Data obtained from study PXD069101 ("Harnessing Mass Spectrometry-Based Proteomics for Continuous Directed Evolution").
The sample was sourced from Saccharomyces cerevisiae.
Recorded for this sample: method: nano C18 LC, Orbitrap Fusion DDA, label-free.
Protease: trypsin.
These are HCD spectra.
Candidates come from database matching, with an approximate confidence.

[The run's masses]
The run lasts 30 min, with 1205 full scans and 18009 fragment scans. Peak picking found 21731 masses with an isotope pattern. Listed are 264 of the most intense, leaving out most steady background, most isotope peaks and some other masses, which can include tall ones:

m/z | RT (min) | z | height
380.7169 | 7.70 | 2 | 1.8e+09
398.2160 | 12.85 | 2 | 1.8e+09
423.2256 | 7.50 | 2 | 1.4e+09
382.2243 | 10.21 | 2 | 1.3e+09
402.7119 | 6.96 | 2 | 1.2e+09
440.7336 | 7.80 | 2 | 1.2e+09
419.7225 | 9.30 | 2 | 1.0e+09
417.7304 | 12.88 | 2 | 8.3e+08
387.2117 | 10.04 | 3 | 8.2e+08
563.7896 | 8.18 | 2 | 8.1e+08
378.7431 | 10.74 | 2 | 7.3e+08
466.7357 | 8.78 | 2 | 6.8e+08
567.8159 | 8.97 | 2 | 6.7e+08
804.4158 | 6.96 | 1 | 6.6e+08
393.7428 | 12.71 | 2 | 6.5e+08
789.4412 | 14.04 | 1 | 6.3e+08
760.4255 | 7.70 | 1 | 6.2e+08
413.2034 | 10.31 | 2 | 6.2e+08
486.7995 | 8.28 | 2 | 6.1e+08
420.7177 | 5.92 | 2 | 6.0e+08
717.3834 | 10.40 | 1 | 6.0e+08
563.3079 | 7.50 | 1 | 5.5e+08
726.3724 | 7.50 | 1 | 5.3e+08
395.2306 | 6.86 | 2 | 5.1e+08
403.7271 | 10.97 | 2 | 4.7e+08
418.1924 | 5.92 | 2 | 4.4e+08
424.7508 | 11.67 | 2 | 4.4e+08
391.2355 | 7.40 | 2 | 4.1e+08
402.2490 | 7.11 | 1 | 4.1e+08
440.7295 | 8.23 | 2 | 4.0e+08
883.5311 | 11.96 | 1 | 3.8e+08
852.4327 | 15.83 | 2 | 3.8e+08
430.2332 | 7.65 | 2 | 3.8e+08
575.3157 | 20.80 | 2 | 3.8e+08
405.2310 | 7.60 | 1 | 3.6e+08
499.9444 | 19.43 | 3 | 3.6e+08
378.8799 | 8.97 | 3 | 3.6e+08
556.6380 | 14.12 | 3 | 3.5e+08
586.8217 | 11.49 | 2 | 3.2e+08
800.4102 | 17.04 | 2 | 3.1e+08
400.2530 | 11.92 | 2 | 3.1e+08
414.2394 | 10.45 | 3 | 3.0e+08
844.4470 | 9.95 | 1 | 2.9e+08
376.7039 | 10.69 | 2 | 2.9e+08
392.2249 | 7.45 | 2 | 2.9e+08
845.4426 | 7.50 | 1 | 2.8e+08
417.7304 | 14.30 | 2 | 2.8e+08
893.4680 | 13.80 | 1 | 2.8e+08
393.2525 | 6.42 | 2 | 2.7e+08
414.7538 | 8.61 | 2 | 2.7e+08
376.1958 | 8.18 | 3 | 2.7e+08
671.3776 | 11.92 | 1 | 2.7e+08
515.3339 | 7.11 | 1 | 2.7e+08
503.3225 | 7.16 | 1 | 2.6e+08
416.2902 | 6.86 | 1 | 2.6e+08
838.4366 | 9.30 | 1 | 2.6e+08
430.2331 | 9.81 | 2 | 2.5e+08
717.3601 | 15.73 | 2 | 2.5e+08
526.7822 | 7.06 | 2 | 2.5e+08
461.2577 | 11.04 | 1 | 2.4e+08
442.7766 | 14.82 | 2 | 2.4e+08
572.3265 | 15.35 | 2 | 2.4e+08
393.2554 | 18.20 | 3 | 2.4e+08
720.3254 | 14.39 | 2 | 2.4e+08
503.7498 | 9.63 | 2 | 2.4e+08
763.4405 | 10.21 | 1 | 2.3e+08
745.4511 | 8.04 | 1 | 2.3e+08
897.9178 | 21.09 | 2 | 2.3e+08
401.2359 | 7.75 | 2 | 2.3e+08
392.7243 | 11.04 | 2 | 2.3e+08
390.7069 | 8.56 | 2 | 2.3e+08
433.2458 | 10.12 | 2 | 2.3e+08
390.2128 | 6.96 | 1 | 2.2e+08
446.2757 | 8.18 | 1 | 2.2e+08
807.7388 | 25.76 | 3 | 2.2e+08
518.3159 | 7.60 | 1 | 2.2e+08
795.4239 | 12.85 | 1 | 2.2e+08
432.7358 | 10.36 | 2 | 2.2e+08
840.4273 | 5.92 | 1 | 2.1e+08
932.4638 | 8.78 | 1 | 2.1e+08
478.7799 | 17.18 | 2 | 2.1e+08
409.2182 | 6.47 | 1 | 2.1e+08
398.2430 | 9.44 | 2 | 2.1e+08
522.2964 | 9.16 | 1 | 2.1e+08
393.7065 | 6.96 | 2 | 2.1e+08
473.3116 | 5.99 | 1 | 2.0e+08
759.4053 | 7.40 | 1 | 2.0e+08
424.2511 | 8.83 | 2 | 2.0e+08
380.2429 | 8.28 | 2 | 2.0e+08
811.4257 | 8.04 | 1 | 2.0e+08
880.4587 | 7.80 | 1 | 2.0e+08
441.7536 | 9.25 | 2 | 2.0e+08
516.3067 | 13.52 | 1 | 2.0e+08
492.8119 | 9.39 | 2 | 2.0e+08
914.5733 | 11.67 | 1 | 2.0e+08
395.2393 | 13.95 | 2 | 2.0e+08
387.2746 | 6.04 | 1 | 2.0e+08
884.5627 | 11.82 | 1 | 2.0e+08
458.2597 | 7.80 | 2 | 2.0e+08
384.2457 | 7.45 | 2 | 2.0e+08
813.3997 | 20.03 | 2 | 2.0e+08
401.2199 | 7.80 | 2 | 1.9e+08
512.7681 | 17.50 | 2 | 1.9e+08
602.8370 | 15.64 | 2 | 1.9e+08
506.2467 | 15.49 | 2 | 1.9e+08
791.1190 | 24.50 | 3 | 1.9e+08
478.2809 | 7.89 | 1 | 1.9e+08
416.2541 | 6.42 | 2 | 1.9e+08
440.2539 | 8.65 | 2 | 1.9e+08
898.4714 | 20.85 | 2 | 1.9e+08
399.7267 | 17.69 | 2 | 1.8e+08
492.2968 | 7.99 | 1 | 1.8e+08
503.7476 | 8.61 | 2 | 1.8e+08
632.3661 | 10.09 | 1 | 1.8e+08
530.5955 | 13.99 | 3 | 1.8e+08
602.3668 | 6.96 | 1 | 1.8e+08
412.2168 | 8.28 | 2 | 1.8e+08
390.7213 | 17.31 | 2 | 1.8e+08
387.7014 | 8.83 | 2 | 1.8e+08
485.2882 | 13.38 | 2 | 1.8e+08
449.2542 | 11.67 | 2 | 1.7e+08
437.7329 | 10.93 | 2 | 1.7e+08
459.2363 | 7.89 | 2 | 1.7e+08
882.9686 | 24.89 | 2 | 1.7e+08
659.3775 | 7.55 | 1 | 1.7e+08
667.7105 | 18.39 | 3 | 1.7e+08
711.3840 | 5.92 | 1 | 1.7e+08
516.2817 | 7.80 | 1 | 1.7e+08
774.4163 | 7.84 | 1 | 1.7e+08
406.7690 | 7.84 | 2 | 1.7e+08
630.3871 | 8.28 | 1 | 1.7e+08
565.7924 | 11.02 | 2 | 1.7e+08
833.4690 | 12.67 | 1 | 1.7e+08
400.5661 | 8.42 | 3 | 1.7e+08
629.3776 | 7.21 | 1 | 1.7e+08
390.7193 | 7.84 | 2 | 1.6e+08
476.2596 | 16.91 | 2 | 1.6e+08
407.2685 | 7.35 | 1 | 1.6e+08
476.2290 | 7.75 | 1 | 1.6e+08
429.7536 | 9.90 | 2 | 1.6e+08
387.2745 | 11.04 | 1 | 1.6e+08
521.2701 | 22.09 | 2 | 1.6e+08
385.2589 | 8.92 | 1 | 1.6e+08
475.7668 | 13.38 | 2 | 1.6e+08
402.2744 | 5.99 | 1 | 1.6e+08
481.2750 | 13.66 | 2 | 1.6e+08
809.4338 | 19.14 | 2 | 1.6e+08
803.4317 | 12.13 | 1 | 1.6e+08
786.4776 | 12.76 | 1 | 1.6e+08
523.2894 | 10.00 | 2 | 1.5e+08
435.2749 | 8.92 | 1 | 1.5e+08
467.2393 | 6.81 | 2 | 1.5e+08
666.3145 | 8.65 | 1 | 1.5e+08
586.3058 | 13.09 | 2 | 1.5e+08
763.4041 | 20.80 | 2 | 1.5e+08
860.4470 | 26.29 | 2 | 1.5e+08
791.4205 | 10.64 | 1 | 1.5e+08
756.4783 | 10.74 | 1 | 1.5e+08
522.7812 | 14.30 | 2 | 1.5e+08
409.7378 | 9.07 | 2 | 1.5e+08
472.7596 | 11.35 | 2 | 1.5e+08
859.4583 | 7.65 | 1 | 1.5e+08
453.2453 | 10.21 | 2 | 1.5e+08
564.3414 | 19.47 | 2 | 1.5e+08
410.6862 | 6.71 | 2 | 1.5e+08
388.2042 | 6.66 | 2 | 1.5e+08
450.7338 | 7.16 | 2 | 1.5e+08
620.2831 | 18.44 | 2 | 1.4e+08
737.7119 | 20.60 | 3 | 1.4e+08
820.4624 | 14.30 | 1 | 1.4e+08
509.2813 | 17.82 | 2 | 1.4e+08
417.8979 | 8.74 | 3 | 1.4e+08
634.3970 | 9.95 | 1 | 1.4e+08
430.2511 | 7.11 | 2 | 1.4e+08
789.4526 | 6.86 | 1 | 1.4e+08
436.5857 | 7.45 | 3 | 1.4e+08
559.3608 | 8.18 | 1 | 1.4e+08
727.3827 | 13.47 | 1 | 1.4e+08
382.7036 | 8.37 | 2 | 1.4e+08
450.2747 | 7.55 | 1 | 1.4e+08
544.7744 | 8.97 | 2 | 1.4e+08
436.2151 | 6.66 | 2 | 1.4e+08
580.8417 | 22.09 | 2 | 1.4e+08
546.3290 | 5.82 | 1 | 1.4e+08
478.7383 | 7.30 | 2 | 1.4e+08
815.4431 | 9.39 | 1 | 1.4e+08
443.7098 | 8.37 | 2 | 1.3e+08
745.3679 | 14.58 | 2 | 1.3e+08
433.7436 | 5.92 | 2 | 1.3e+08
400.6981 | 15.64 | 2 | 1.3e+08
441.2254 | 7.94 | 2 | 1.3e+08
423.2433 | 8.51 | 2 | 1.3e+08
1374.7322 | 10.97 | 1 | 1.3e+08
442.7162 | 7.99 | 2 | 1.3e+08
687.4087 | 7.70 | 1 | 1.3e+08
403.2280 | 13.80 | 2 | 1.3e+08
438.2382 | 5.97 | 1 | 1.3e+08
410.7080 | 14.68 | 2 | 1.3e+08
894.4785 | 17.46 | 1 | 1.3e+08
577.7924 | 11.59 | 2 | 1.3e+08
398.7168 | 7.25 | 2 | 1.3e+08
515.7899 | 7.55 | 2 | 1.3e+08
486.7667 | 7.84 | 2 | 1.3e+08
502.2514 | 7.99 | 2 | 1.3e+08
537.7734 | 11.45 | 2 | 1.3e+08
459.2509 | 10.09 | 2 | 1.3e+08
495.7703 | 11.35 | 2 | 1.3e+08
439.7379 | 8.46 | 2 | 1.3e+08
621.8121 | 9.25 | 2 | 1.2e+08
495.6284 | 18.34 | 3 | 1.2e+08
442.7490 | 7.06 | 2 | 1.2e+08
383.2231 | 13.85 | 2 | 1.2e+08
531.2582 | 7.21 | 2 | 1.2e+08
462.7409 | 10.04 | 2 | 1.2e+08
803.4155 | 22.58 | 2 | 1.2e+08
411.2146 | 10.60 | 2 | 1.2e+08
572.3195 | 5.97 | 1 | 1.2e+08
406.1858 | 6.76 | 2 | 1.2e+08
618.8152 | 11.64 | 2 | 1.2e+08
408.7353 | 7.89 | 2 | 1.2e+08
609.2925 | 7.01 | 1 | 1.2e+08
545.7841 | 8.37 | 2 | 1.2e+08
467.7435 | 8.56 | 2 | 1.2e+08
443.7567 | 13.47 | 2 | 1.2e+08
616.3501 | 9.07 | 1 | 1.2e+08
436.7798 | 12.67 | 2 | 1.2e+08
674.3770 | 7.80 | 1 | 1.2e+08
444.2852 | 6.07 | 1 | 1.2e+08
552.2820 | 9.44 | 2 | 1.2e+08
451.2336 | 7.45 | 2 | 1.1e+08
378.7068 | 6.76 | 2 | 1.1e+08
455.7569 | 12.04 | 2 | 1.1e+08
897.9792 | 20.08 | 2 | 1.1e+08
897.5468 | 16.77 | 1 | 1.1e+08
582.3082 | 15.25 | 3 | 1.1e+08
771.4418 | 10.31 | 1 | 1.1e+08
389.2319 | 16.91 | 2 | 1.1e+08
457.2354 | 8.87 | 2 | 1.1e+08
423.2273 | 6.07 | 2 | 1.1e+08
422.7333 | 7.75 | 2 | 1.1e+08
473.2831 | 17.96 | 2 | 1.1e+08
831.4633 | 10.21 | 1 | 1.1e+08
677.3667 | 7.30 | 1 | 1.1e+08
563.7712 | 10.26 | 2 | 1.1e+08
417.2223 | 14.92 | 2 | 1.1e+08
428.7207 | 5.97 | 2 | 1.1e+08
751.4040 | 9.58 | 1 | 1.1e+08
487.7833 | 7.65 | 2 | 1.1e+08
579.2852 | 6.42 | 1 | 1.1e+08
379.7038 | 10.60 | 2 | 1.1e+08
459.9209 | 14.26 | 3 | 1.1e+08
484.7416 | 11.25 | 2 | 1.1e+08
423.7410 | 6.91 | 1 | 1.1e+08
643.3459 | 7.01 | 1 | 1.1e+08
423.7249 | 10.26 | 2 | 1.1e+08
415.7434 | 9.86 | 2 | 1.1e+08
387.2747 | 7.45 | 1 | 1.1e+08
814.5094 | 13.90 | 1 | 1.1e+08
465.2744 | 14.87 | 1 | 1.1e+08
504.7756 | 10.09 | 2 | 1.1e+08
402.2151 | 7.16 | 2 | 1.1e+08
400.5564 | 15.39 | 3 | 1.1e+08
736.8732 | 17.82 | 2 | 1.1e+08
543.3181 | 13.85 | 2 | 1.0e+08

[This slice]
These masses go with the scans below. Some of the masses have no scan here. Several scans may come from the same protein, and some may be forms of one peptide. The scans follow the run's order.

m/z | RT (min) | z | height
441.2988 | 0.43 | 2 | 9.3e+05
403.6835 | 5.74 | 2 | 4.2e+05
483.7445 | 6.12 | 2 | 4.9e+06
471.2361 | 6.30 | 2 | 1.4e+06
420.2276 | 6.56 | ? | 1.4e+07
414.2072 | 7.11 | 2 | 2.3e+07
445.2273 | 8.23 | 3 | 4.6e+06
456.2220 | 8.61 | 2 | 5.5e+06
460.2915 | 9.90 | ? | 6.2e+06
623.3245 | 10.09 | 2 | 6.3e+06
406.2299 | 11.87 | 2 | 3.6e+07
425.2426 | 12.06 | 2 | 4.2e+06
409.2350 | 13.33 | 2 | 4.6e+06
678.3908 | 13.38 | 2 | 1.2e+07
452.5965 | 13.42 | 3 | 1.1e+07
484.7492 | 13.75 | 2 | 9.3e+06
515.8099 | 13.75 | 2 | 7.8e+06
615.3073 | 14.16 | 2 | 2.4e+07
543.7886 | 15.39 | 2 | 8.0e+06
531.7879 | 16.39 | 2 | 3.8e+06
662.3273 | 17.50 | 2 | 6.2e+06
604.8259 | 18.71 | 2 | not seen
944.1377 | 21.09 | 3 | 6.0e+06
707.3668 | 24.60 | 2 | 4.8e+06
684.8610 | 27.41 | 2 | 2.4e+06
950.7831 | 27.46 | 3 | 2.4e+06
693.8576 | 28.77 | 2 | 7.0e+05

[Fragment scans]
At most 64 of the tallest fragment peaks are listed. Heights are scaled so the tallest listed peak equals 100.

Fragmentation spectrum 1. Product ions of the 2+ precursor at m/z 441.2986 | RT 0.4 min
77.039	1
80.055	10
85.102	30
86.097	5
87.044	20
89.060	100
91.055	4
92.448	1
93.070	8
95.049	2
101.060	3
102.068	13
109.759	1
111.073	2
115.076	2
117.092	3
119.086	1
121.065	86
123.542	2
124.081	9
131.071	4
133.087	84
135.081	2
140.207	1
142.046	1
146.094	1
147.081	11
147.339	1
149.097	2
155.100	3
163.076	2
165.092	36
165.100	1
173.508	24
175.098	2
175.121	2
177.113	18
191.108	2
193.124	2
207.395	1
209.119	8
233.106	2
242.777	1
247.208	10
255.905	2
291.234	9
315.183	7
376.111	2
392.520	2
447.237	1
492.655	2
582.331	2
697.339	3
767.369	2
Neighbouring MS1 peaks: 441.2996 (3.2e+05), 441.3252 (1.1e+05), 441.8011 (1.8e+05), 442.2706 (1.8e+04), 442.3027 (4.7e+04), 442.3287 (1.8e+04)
Candidates, best first: not identified

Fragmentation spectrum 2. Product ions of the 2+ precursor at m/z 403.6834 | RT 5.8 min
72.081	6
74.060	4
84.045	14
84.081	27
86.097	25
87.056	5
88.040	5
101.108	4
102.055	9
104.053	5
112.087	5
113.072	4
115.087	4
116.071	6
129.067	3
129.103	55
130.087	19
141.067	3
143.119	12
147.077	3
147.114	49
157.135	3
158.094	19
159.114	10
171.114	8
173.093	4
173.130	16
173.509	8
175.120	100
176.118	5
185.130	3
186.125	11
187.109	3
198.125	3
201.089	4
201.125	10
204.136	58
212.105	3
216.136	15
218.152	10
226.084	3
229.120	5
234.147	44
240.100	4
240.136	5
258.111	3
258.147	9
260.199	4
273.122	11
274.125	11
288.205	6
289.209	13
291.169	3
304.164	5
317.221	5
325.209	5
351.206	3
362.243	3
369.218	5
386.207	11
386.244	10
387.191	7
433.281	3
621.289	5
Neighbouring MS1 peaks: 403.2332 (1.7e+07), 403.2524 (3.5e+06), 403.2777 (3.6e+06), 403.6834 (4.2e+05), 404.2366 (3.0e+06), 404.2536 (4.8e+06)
Candidates, best first:
* QGSNNMR - 0.70
From: Glutamate decarboxylase (GAD1, Q04792), if the peptide is right
Fragment ions:
84.045: immonium Q-NH3
87.056: immonium N
104.053: immonium M
112.087: immonium R-NH3
158.094: a2
175.120: y1
273.122: b3
621.289: y5

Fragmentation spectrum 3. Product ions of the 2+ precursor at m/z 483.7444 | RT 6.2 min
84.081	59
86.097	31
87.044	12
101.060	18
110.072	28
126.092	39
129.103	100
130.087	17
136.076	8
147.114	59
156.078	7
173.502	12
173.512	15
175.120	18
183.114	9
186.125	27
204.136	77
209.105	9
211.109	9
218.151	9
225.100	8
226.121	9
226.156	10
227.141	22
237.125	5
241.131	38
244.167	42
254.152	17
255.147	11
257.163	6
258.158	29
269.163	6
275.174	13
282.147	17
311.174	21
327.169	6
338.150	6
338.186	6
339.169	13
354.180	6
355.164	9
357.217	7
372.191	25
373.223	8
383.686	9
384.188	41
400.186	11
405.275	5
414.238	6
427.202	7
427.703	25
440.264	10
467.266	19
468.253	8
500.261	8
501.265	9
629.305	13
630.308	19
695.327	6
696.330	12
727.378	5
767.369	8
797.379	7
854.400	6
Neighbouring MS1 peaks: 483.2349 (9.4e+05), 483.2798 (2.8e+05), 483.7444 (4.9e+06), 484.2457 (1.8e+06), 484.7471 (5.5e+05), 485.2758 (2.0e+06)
Candidates, best first:
* LSHENNPR - 0.90
From: Fatty aldehyde dehydrogenase HFD1 (HFD1, Q04458)
Fragment ions:
86.097: immonium L/I
110.072: immonium H
175.120: y1
183.114: b2-H2O
255.147: y2-NH3
338.186: b3
383.686: y6++
427.202: y7++
500.261: y4
629.305: y5

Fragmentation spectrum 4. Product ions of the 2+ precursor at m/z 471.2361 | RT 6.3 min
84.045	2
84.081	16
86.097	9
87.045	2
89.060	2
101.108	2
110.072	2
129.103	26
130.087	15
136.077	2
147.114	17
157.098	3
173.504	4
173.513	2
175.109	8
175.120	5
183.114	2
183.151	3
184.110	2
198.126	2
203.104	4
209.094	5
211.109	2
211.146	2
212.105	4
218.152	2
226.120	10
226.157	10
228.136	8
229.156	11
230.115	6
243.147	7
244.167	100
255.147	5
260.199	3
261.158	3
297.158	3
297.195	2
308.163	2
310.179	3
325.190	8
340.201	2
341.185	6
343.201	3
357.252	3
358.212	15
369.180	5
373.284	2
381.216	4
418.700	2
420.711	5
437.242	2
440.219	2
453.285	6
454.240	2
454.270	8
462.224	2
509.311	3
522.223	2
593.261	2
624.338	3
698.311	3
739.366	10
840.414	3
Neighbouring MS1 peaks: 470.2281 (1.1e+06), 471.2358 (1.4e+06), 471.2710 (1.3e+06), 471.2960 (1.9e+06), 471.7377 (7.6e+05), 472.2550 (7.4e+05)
Candidates, best first:
* TTDDKYAK - 0.99
From: Pyruvate kinase 1 (CDC19, P00549)
Fragment ions:
84.081: immonium K-NH3
101.108: immonium K
129.103: y1-H2O
130.087: y1-NH3
136.077: immonium Y
147.114: y1
175.109: a2
203.104: b2
218.152: y2
381.216: y3
420.711: y7++
509.311: y4
624.338: y5
739.366: y6
840.414: y7

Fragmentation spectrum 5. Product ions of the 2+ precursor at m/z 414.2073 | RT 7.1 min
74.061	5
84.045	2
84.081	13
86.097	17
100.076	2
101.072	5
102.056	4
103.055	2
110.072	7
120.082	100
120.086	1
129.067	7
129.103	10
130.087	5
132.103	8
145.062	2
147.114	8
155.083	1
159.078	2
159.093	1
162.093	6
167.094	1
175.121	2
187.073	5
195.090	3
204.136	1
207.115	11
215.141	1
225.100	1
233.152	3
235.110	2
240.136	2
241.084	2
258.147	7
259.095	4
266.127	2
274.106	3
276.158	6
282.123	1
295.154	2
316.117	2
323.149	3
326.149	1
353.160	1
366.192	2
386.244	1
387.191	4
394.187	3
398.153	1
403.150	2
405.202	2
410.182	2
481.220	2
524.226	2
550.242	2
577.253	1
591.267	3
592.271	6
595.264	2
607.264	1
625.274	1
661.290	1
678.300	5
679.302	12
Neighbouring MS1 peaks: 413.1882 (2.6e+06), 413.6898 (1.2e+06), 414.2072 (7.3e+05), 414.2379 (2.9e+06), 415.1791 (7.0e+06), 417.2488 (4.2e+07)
Candidates, best first:
* AGAGHSNTL - 0.80
From: Pyruvate kinase 1 (CDC19, P00549), if the peptide is right
Fragment ions:
74.061: immonium T
86.097: immonium L/I
101.072: a2
110.072: immonium H
129.067: b2
132.103: y1
215.141: y2-H2O
233.152: y2
366.192: a5
394.187: b5
405.202: precursor-H2O++
481.220: b6
577.253: b7-H2O
595.264: b7
678.300: b8-H2O

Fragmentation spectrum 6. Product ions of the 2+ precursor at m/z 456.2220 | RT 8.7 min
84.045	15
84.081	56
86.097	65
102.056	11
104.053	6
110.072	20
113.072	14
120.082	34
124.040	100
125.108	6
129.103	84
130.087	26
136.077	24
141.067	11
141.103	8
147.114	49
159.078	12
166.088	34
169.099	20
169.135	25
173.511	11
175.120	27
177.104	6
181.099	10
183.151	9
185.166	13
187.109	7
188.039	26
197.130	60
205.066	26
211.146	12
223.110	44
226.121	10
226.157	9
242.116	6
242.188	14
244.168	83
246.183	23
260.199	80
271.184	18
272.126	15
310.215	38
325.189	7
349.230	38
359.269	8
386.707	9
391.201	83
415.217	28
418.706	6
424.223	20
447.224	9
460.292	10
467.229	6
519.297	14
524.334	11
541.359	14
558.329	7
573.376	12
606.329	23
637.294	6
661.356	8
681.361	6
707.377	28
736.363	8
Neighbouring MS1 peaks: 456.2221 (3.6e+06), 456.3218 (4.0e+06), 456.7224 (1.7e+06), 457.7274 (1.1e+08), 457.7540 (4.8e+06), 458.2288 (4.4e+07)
Candidates, best first:
* GM[Oxidation]TSKPAGF - 0.99
From: Small ribosomal subunit protein uS19 (RPS15, Q01855)
Fragment ions:
84.081: immonium K-NH3
104.053: immonium M
120.082: immonium F
141.067: b2-CH4SO
166.088: y1
205.066: b2
223.110: y2
242.116: b3-CH4SO
391.201: y4
418.706: y8-H2O++
424.223: precursor-CH4SO++
519.297: y5
606.329: y6
707.377: y7

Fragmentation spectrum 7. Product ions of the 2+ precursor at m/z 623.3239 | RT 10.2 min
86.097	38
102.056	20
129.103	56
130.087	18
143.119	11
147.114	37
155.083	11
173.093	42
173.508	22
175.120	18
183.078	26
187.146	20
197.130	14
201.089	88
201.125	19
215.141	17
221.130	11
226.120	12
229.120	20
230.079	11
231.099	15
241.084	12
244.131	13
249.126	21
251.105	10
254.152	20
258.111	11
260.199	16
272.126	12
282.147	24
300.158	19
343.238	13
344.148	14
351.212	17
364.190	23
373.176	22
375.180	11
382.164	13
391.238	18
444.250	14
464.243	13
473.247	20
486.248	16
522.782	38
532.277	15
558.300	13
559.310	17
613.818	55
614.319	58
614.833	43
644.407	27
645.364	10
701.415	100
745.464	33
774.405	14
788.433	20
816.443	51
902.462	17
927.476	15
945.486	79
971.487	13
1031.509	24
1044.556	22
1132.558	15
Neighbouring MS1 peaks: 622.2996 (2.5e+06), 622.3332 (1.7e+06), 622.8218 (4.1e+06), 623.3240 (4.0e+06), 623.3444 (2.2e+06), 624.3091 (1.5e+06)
Candidates, best first:
* ITEQELQEQK - 0.99
From: Mitochondrial-processing peptidase subunit alpha (MAS2, P11914)
Fragment ions:
86.097: immonium L/I
102.056: immonium E
129.103: y1-H2O
130.087: y1-NH3
147.114: y1
187.146: a2
197.130: b2-H2O
215.141: b2
532.277: y4
614.319: precursor-H2O++
645.364: y5
774.405: y6
902.462: y7
1031.509: y8
1132.558: y9

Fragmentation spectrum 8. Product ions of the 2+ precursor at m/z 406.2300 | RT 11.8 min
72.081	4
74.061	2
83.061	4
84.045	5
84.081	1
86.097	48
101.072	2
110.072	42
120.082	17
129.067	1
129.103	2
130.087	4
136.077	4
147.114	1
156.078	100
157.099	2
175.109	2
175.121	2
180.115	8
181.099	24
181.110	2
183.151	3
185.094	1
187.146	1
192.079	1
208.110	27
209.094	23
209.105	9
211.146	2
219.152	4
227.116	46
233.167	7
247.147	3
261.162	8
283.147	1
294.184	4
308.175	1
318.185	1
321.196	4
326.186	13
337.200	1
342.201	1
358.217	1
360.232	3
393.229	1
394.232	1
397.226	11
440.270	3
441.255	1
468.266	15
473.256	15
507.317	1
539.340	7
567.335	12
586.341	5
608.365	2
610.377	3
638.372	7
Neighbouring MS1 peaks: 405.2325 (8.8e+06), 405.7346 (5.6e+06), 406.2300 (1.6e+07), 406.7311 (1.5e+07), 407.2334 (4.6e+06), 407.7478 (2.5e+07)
Candidates, best first:
* QPIFVAH - 0.99
From: Small ribosomal subunit protein uS7 (RPS5, P26783)
Fragment ions:
72.081: immonium V
84.045: immonium Q-NH3
86.097: immonium L/I
101.072: a1
110.072: immonium H
120.082: immonium F
156.078: y1
183.151: int. PI-CO
208.110: b2-H2O
209.094: b2-NH3
209.105: y2-H2O
211.146: int. PI
219.152: int. FV-CO
227.116: y2
233.167: int. IF-CO
247.147: int. FV
261.162: int. IF
308.175: y3-H2O
318.185: int. FVA
321.196: b3-H2O
326.186: y3
342.201: y6++
358.217: int. PIF
360.232: int. IFV
397.226: precursor-H2O++
468.266: b4-H2O
473.256: y4
567.335: b5-H2O
586.341: y5
638.372: b6-H2O

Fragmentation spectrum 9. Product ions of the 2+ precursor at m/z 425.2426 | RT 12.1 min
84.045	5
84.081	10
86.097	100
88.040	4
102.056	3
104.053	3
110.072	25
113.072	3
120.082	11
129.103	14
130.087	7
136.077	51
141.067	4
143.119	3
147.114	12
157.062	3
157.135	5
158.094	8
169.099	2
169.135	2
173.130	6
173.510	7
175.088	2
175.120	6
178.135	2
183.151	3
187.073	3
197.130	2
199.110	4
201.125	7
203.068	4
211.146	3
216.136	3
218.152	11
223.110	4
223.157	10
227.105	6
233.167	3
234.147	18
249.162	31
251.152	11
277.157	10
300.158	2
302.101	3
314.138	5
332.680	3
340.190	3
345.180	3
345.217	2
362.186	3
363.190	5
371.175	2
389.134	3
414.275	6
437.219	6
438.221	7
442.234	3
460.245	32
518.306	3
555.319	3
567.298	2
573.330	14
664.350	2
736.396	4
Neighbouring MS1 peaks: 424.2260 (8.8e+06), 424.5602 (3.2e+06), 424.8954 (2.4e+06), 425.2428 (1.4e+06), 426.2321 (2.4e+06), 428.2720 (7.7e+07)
Candidates, best first:
* LYLPESK - 0.99
From: Delta-1-pyrroline-5-carboxylate dehydrogenase, mitochondrial (PUT2, P07275)
Fragment ions:
84.045: immonium E-H2O
84.081: immonium K-NH3
86.097: immonium L/I
102.056: immonium E
129.103: y1-H2O
130.087: y1-NH3
136.077: immonium Y
147.114: y1
183.151: int. LP-CO
199.110: int. PE-CO
211.146: int. LP
216.136: y2-H2O
227.105: int. PE
234.147: y2
249.162: a2
277.157: b2
314.138: int. PES
340.190: int. LPE
345.180: y3-H2O
363.190: y3
442.234: y4-H2O
460.245: y4
555.319: y5-H2O
573.330: y5
736.396: y6

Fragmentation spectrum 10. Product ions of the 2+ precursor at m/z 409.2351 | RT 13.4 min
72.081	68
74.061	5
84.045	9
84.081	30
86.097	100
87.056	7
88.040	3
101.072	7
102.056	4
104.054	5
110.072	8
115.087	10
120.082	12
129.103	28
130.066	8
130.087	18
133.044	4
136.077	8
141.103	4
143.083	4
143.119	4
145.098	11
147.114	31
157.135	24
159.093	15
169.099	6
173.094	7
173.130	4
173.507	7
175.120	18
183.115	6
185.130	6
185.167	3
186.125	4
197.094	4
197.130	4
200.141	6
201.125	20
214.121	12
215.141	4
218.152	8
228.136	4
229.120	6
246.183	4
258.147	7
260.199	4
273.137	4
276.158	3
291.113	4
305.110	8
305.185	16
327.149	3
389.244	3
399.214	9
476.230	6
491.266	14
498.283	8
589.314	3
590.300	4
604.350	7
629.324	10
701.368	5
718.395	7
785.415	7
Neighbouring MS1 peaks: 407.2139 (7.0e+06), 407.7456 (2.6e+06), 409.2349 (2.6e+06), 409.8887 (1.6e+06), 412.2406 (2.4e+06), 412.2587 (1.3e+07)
Candidates, best first:
* VNIWSAK - 0.99
From: GRASP65 homolog protein 1 (GRH1, Q04410)
Fragment ions:
72.081: immonium V
84.081: immonium K-NH3
86.097: immonium L/I
87.056: immonium N
129.103: y1-H2O
130.087: y1-NH3
147.114: y1
159.093: immonium W
186.125: a2
197.094: b2-NH3
200.141: y2-H2O
201.125: y2-NH3
214.121: b2
218.152: y2
228.136: int. NI
305.185: y3
491.266: y4
604.350: y5
701.368: y6-NH3
718.395: y6

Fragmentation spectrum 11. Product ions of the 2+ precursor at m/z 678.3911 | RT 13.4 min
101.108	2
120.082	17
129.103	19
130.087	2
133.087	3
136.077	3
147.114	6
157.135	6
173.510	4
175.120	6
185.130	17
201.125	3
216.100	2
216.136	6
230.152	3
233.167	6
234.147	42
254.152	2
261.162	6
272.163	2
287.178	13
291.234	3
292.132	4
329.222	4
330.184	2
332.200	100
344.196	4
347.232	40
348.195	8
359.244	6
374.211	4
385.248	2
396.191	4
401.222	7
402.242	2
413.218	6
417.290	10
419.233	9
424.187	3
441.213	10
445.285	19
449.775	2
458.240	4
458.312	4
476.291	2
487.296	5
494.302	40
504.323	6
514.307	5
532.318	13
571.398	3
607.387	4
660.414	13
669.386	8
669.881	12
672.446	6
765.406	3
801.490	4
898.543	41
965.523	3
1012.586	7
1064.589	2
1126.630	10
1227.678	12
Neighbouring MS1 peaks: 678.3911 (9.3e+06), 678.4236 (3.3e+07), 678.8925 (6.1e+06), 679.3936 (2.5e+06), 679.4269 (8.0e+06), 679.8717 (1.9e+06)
Candidates, best first:
* KTNNPETLVALR - 0.99
From: Pyruvate kinase 1 (CDC19, P00549)
Fragment ions:
101.108: a1
175.120: y1
230.152: b2
344.196: b3
359.244: y3
385.248: int. TLVA
441.213: b4-NH3
449.775: y8++
458.240: b4
458.312: y4
571.398: y5
669.386: precursor-H2O++
669.881: precursor-NH3++
672.446: y6
801.490: y7
898.543: y8
1012.586: y9
1126.630: y10
1227.678: y11

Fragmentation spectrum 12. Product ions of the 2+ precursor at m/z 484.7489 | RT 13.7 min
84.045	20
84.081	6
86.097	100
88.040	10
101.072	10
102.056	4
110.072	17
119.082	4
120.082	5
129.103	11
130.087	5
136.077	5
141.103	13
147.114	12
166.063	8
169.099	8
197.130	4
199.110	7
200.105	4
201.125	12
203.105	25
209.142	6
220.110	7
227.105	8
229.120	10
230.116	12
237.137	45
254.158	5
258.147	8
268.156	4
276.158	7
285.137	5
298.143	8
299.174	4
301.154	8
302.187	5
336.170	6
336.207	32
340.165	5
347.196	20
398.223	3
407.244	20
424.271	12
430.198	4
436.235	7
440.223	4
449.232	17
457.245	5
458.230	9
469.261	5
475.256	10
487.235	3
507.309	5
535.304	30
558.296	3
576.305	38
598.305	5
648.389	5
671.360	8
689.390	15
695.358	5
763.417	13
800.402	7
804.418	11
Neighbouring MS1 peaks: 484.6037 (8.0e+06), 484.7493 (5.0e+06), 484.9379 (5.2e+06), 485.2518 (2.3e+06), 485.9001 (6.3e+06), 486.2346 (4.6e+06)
Candidates, best first:
* APEALFHPS - 0.99
From: Actin (ACT1, P60010)
Fragment ions:
84.045: immonium E-H2O
86.097: immonium L/I
88.040: y1-H2O
102.056: immonium E
110.072: immonium H
120.082: immonium F
141.103: a2
169.099: b2
203.105: y2
298.143: b3
340.165: y3
398.223: int. LFH
440.223: y8-H2O++
449.232: y8++
469.261: int. ALFH
487.235: y4
558.296: int. PEALF
671.360: y6
695.358: int. PEALFH
800.402: y7

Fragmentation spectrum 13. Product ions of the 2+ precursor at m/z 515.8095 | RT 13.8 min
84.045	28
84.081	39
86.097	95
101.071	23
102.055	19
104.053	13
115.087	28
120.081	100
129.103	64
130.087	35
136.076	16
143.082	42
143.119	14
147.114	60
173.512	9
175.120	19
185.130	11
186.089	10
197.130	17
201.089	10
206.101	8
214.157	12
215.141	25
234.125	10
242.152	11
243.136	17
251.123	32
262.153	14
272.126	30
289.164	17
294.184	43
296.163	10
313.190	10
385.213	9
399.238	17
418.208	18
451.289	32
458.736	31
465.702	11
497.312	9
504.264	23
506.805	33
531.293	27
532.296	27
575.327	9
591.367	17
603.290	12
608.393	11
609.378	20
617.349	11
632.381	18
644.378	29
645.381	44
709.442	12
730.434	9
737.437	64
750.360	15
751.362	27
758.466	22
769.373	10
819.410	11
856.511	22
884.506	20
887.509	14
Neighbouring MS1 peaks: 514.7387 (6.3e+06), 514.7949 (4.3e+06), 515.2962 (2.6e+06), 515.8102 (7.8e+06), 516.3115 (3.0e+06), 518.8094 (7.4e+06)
Candidates, best first:
* ELRPLQFK - 0.99
From: Small ribosomal subunit protein eS7A (RPS7A, P26786)
Fragment ions:
84.045: immonium E-H2O
84.081: immonium K-NH3
86.097: immonium L/I
101.071: immonium Q
102.055: a1
120.081: immonium F
129.103: y1-H2O
130.087: y1-NH3
147.114: y1
214.157: int. LQ-CO
215.141: a2
242.152: int. LQ
243.136: b2
294.184: y2
399.238: b3
451.289: y7++
506.805: precursor-H2O++
591.367: b5-H2O
609.378: b5
632.381: y5
709.442: a6
737.437: b6
856.511: a7
884.506: b7

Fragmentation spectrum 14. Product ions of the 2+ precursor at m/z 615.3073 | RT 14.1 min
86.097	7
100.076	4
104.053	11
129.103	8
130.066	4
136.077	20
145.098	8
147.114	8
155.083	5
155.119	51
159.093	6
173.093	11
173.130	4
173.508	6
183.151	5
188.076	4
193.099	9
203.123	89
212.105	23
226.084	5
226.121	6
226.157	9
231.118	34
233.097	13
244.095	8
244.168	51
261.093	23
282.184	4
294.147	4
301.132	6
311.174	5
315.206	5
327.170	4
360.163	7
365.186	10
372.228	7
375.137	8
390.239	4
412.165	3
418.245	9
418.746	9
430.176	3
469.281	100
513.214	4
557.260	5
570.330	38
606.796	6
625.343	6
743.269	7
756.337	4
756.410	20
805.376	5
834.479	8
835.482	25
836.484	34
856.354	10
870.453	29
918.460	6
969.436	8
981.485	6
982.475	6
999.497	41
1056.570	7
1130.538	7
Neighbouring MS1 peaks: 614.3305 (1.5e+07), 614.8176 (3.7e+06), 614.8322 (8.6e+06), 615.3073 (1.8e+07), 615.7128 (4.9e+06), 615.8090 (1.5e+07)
Candidates, best first:
* VMENWTPGAPK - 0.99
From: Aromatic/aminoadipate aminotransferase 1 (ARO8, P53090)
Fragment ions:
104.053: immonium M
129.103: y1-H2O
147.114: y1
155.083: int. PG
159.093: immonium W
203.123: a2
226.084: int. EN-H2O
226.121: int. PGA
226.157: y2-H2O
231.118: b2
233.097: int. ME-CO
244.095: int. EN
244.168: y2
261.093: int. ME
301.132: int. NW
315.206: y3
327.170: int. TPGA
360.163: b3
372.228: y4
375.137: int. MEN
412.165: int. ENW-H2O
430.176: int. ENW
469.281: y5
557.260: y10-NH3++
570.330: y6
606.796: precursor-NH3++
756.410: y7
870.453: y8
981.485: y9-H2O
982.475: y9-NH3
999.497: y9
1130.538: y10

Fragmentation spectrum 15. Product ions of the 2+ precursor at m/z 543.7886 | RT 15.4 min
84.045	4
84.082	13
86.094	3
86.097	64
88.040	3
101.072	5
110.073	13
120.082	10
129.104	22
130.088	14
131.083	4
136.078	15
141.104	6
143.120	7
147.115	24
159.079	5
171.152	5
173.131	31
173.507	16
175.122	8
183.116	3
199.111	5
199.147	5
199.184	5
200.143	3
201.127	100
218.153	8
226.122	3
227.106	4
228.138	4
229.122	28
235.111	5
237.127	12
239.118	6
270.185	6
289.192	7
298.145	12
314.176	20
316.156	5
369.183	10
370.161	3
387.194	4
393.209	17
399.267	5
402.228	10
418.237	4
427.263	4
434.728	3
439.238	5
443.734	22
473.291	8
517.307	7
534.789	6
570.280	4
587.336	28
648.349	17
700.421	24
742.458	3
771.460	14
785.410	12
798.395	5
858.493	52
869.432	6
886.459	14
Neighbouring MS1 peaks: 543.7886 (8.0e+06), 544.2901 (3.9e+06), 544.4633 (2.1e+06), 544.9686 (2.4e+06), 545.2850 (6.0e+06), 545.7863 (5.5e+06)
Candidates, best first:
* SLTHMVEAAK - 0.99
From: 5-methyltetrahydropteroyltriglutamate--homocysteine methyltransferase (MET6, P05694)
Fragment ions:
84.045: immonium E-H2O
84.082: immonium K-NH3
86.097: immonium L/I
110.073: immonium H
129.104: y1-H2O
130.088: y1-NH3
147.115: y1
173.131: a2
183.116: b2-H2O
200.143: y2-H2O
201.127: b2
218.153: y2
229.122: int. VE
239.118: int. TH
289.192: y3
370.161: int. THM
393.209: y7++
418.237: y4
434.728: y8-H2O++
439.238: b4
443.734: y8++
517.307: y5
534.789: precursor-H2O++
570.280: b5
648.349: y6
785.410: y7
798.395: b7
869.432: b8
886.459: y8

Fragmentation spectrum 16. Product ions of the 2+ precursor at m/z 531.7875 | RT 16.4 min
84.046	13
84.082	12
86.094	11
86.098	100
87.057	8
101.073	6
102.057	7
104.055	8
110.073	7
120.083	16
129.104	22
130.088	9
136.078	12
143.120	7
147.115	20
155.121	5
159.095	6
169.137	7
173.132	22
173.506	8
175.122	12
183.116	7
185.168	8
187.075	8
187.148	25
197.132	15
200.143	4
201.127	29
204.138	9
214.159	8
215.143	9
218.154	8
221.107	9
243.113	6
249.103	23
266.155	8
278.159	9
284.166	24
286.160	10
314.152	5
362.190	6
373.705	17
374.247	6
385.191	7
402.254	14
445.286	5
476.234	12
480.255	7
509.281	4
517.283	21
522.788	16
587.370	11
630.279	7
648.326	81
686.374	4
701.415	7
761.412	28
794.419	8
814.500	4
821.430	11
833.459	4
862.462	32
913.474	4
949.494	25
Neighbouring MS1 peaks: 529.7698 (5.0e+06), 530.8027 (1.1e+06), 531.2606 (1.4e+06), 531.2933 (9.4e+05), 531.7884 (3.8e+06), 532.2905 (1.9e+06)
Candidates, best first:
* LSTIMDNIR - 0.99
From: 5'-AMP-activated protein kinase subunit gamma (SNF4, P12904)
Fragment ions:
86.098: immonium L/I
87.057: immonium N
104.055: immonium M
173.132: a2
175.122: y1
183.116: b2-H2O
187.148: int. TI-CO
197.132: int. TI-H2O
201.127: b2
215.143: int. TI
284.166: b3-H2O
402.254: y3
517.283: y4
522.788: precursor-H2O++
648.326: y5
761.412: y6
862.462: y7
949.494: y8

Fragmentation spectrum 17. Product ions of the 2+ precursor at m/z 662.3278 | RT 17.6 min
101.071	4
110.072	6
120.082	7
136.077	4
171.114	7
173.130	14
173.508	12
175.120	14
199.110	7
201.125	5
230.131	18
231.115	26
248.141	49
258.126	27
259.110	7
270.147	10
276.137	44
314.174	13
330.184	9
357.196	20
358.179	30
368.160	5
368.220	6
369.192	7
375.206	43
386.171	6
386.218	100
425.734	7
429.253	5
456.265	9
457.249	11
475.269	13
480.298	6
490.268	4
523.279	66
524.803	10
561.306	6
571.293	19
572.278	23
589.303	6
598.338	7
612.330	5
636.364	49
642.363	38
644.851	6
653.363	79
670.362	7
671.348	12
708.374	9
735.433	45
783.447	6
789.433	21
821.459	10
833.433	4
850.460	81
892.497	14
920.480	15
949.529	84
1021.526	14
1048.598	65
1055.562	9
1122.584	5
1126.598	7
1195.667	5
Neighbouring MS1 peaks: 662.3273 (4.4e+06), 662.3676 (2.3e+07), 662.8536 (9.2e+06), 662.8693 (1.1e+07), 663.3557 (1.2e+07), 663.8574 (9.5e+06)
Candidates, best first:
* SGGTTMFPGIAER - 0.99
From: Actin (ACT1, P60010)
Fragment ions:
120.082: immonium F
175.120: y1
314.174: int. IAE
357.196: y3-H2O
358.179: y3-NH3
375.206: y3
386.171: b5-H2O
386.218: y7-H2O++
642.363: y6
789.433: y7
920.480: y8
1021.526: y9
1122.584: y10

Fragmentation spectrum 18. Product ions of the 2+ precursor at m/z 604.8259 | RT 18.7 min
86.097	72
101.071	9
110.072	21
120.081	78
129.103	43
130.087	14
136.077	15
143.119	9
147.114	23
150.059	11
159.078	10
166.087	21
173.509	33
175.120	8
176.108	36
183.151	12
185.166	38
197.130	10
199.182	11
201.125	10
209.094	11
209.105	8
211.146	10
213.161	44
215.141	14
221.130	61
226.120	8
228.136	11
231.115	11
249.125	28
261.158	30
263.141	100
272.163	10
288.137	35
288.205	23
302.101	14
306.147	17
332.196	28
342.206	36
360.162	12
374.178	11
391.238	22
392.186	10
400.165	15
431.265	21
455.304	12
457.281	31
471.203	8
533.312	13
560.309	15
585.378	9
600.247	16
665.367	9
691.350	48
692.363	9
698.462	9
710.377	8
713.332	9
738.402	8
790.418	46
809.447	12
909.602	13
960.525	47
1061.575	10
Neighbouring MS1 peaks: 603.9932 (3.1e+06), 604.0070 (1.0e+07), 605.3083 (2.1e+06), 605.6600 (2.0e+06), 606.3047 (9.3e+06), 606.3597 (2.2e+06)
Candidates, best first:
* FTGLVMEVANK - 0.99
From: Nuclear import protein MOG1 (MOG1, P47123)
Fragment ions:
86.097: immonium L/I
120.081: immonium F
129.103: y1-H2O
130.087: y1-NH3
147.114: y1
159.078: int. TG
185.166: int. LV-CO
213.161: int. LV
221.130: a2
231.115: b2-H2O
249.125: b2
261.158: y2
272.163: int. TGL
288.137: b3-H2O
306.147: b3
332.196: y3
360.162: int. VME
431.265: y4
560.309: y5
691.350: y6
790.418: y7
960.525: y9
1061.575: y10
Likely also present: DFHAELSTPLLKPVNK/3 at m/z 603.67, with b3 400.165, y4 457.281, b4 471.203, y5 585.378, b5 600.247, y6 698.462, b6 713.332

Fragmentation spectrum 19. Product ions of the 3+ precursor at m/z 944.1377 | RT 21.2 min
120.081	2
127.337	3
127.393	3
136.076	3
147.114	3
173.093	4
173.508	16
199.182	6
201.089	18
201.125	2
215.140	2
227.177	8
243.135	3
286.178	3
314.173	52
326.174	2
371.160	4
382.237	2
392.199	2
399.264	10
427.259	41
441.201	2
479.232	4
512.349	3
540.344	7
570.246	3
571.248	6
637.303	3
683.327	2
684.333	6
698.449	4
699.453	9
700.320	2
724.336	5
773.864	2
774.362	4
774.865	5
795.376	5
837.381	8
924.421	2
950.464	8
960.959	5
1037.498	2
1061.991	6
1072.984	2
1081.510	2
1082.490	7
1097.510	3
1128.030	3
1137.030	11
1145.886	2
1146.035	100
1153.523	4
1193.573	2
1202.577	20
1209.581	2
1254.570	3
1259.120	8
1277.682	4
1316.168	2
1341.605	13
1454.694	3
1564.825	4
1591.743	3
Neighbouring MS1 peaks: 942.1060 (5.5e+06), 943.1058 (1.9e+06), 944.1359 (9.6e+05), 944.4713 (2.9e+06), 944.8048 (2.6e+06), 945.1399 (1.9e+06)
Candidates, best first:
* AEIIIPASDLSEHISTAGTEASGTSNMK - 0.99
From: Glycogen phosphorylase (GPH1, P06738)
Fragment ions:
147.114: y1
173.093: a2
199.182: int. II-CO
201.089: b2
201.125: int. LS
215.140: int. EI-CO
227.177: int. II
243.135: int. EI
286.178: a3
314.173: b3
371.160: int. PASD
392.199: y3
399.264: a4
427.259: b4
479.232: y4
512.349: a5
540.344: b5
637.303: y6
724.336: y7
795.376: y8
924.421: y9
960.959: y19++
1061.991: y21++
1082.490: y11
1097.510: y22++
1137.030: y23-H2O++
1146.035: y23++
1153.523: y12
1193.573: y24-H2O++
1202.577: y24++
1254.570: y13
1259.120: y25++
1341.605: y14
1454.694: y15
1591.743: y16

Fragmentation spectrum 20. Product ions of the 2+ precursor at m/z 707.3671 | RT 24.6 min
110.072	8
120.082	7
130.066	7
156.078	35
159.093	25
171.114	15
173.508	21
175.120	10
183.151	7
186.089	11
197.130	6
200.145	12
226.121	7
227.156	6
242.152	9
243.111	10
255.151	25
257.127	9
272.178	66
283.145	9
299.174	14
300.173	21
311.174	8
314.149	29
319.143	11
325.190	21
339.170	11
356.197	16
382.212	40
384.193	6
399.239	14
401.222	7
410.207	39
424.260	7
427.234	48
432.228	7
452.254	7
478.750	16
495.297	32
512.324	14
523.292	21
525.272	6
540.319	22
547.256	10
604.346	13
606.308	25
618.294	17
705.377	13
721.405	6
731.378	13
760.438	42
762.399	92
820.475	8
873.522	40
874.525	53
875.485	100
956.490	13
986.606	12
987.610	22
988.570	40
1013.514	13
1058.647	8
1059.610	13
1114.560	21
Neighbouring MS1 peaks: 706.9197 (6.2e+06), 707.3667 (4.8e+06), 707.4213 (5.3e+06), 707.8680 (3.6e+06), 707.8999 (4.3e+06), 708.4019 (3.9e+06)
Candidates, best first:
* WLTGPQLADLYH - 0.99
From: Enolase 1 (ENO1, P00924)
Fragment ions:
110.072: immonium H
156.078: y1
159.093: immonium W
272.178: a2
283.145: int. GPQ
300.173: b2
319.143: y2
384.193: int. TGPQ
401.222: b3
432.228: y3
478.750: y8++
525.272: int. PQLAD
547.256: y4
618.294: y5
731.378: y6
956.490: y8
1013.514: y9
1114.560: y10

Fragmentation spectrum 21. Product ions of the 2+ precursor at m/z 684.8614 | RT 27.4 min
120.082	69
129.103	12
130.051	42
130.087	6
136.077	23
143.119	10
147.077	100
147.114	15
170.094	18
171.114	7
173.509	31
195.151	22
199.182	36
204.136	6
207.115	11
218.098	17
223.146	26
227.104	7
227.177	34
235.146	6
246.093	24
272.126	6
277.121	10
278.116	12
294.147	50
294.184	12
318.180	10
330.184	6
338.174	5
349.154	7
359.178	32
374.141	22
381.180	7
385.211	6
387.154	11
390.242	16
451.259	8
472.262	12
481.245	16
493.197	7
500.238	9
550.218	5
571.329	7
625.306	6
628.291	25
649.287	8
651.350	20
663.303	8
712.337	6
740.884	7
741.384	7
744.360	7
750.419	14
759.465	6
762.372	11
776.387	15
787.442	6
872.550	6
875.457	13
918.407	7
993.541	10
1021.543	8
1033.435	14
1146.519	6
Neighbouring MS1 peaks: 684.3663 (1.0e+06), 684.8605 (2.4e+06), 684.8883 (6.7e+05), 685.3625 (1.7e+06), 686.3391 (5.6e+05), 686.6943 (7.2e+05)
Candidates, best first:
* IIYVDDGVLSFQ - 0.99
From: Pyruvate kinase 1 (CDC19, P00549)
Fragment ions:
120.082: immonium F
130.051: y1-NH3
136.077: immonium Y
147.077: y1
199.182: a2
227.177: b2
272.126: int. DGV
277.121: y2-NH3
294.147: y2
381.180: y3
385.211: int. DGVL
387.154: int. VDDG
390.242: b3
493.197: int. YVDD
776.387: b7
875.457: b8

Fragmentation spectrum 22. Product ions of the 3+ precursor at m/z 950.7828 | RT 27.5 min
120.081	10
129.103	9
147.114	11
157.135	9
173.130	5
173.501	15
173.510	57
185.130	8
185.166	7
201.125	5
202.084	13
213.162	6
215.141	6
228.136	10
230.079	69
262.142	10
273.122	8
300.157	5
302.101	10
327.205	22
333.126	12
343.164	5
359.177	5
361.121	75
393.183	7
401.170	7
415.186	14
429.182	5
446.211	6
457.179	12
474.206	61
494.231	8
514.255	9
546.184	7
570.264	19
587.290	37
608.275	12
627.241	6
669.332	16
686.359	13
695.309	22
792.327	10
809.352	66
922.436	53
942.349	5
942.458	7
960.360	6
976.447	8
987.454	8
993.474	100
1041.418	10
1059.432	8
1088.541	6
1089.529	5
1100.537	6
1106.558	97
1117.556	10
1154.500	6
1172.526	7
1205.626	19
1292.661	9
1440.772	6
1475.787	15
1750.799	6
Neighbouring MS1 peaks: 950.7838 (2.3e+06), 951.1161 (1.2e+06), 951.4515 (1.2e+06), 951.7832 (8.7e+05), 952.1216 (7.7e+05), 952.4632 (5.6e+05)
Candidates, best first:
* DNMLLVDDAINDDNSVIAINSNTMDK - 0.99
From: Cell division control protein 48 (CDC48, P25694)
Fragment ions:
129.103: y1-H2O
147.114: y1
157.135: int. AI-CO
185.130: int. AI
185.166: int. LV-CO
202.084: a2
213.162: int. LV
228.136: int. IN
230.079: b2
262.142: y2
300.157: int. DAI
302.101: int. DDA
333.126: a3
343.164: int. IND
359.177: int. NML
361.121: b3
393.183: y3
401.170: int. VDDA
415.186: int. DDAI
446.211: a4
457.179: b4-NH3
474.206: b4
494.231: y4
570.264: b5-NH3
587.290: b5
608.275: y5
669.332: b6-NH3
686.359: b6
695.309: y6
792.327: y7-NH3
809.352: y7
922.436: y8
976.447: y9-NH3
987.454: b9
993.474: y9
1088.541: y10-H2O
1089.529: y10-NH3
1100.537: b10
1106.558: y10
1205.626: y11
1292.661: y12
1750.799: y16

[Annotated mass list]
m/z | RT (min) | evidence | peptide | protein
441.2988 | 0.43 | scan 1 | unknown | -
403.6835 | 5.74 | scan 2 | QGSNNMR (uncertain) | GAD1, if the peptide is right
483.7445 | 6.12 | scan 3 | LSHENNPR | HFD1
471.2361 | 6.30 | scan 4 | TTDDKYAK | CDC19
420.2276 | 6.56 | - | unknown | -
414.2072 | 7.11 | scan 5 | AGAGHSNTL (uncertain) | CDC19, if the peptide is right
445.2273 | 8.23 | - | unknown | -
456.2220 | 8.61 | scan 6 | GM[Oxidation]TSKPAGF | RPS15
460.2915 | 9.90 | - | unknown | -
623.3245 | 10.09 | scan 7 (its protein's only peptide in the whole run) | ITEQELQEQK | MAS2 (rests on one peptide)
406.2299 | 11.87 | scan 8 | QPIFVAH | RPS5
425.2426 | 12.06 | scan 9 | LYLPESK | PUT2
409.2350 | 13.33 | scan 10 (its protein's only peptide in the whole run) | VNIWSAK | GRH1 (rests on one peptide)
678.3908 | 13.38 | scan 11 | KTNNPETLVALR | CDC19
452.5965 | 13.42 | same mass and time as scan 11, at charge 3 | KTNNPETLVALR | CDC19
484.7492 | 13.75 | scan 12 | APEALFHPS | ACT1
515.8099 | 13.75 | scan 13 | ELRPLQFK | RPS7A
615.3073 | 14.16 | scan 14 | VMENWTPGAPK | ARO8
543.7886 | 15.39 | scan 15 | SLTHMVEAAK | MET6
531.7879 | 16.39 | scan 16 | LSTIMDNIR | SNF4
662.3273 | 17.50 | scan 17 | SGGTTMFPGIAER | ACT1
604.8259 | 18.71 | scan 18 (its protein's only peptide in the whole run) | FTGLVMEVANK | MOG1 (rests on one peptide)
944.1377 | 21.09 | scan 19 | AEIIIPASDLSEHISTAGTEASGTSNMK | GPH1
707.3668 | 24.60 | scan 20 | WLTGPQLADLYH | ENO1
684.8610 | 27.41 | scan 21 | IIYVDDGVLSFQ | CDC19
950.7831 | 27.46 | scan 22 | DNMLLVDDAINDDNSVIAINSNTMDK | CDC48
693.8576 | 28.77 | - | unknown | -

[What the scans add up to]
- Scans 4, 11 and 21: 3 peptides of Pyruvate kinase 1 (CDC19, P00549). These scans cover residues 30-41, 112-119 and 142-153 of its 500 residues. Scan 5 may belong here too.
- Scans 12 and 17: 2 peptides of Actin (ACT1, P60010). These scans cover residues 257-265 and 300-312 of its 375 residues.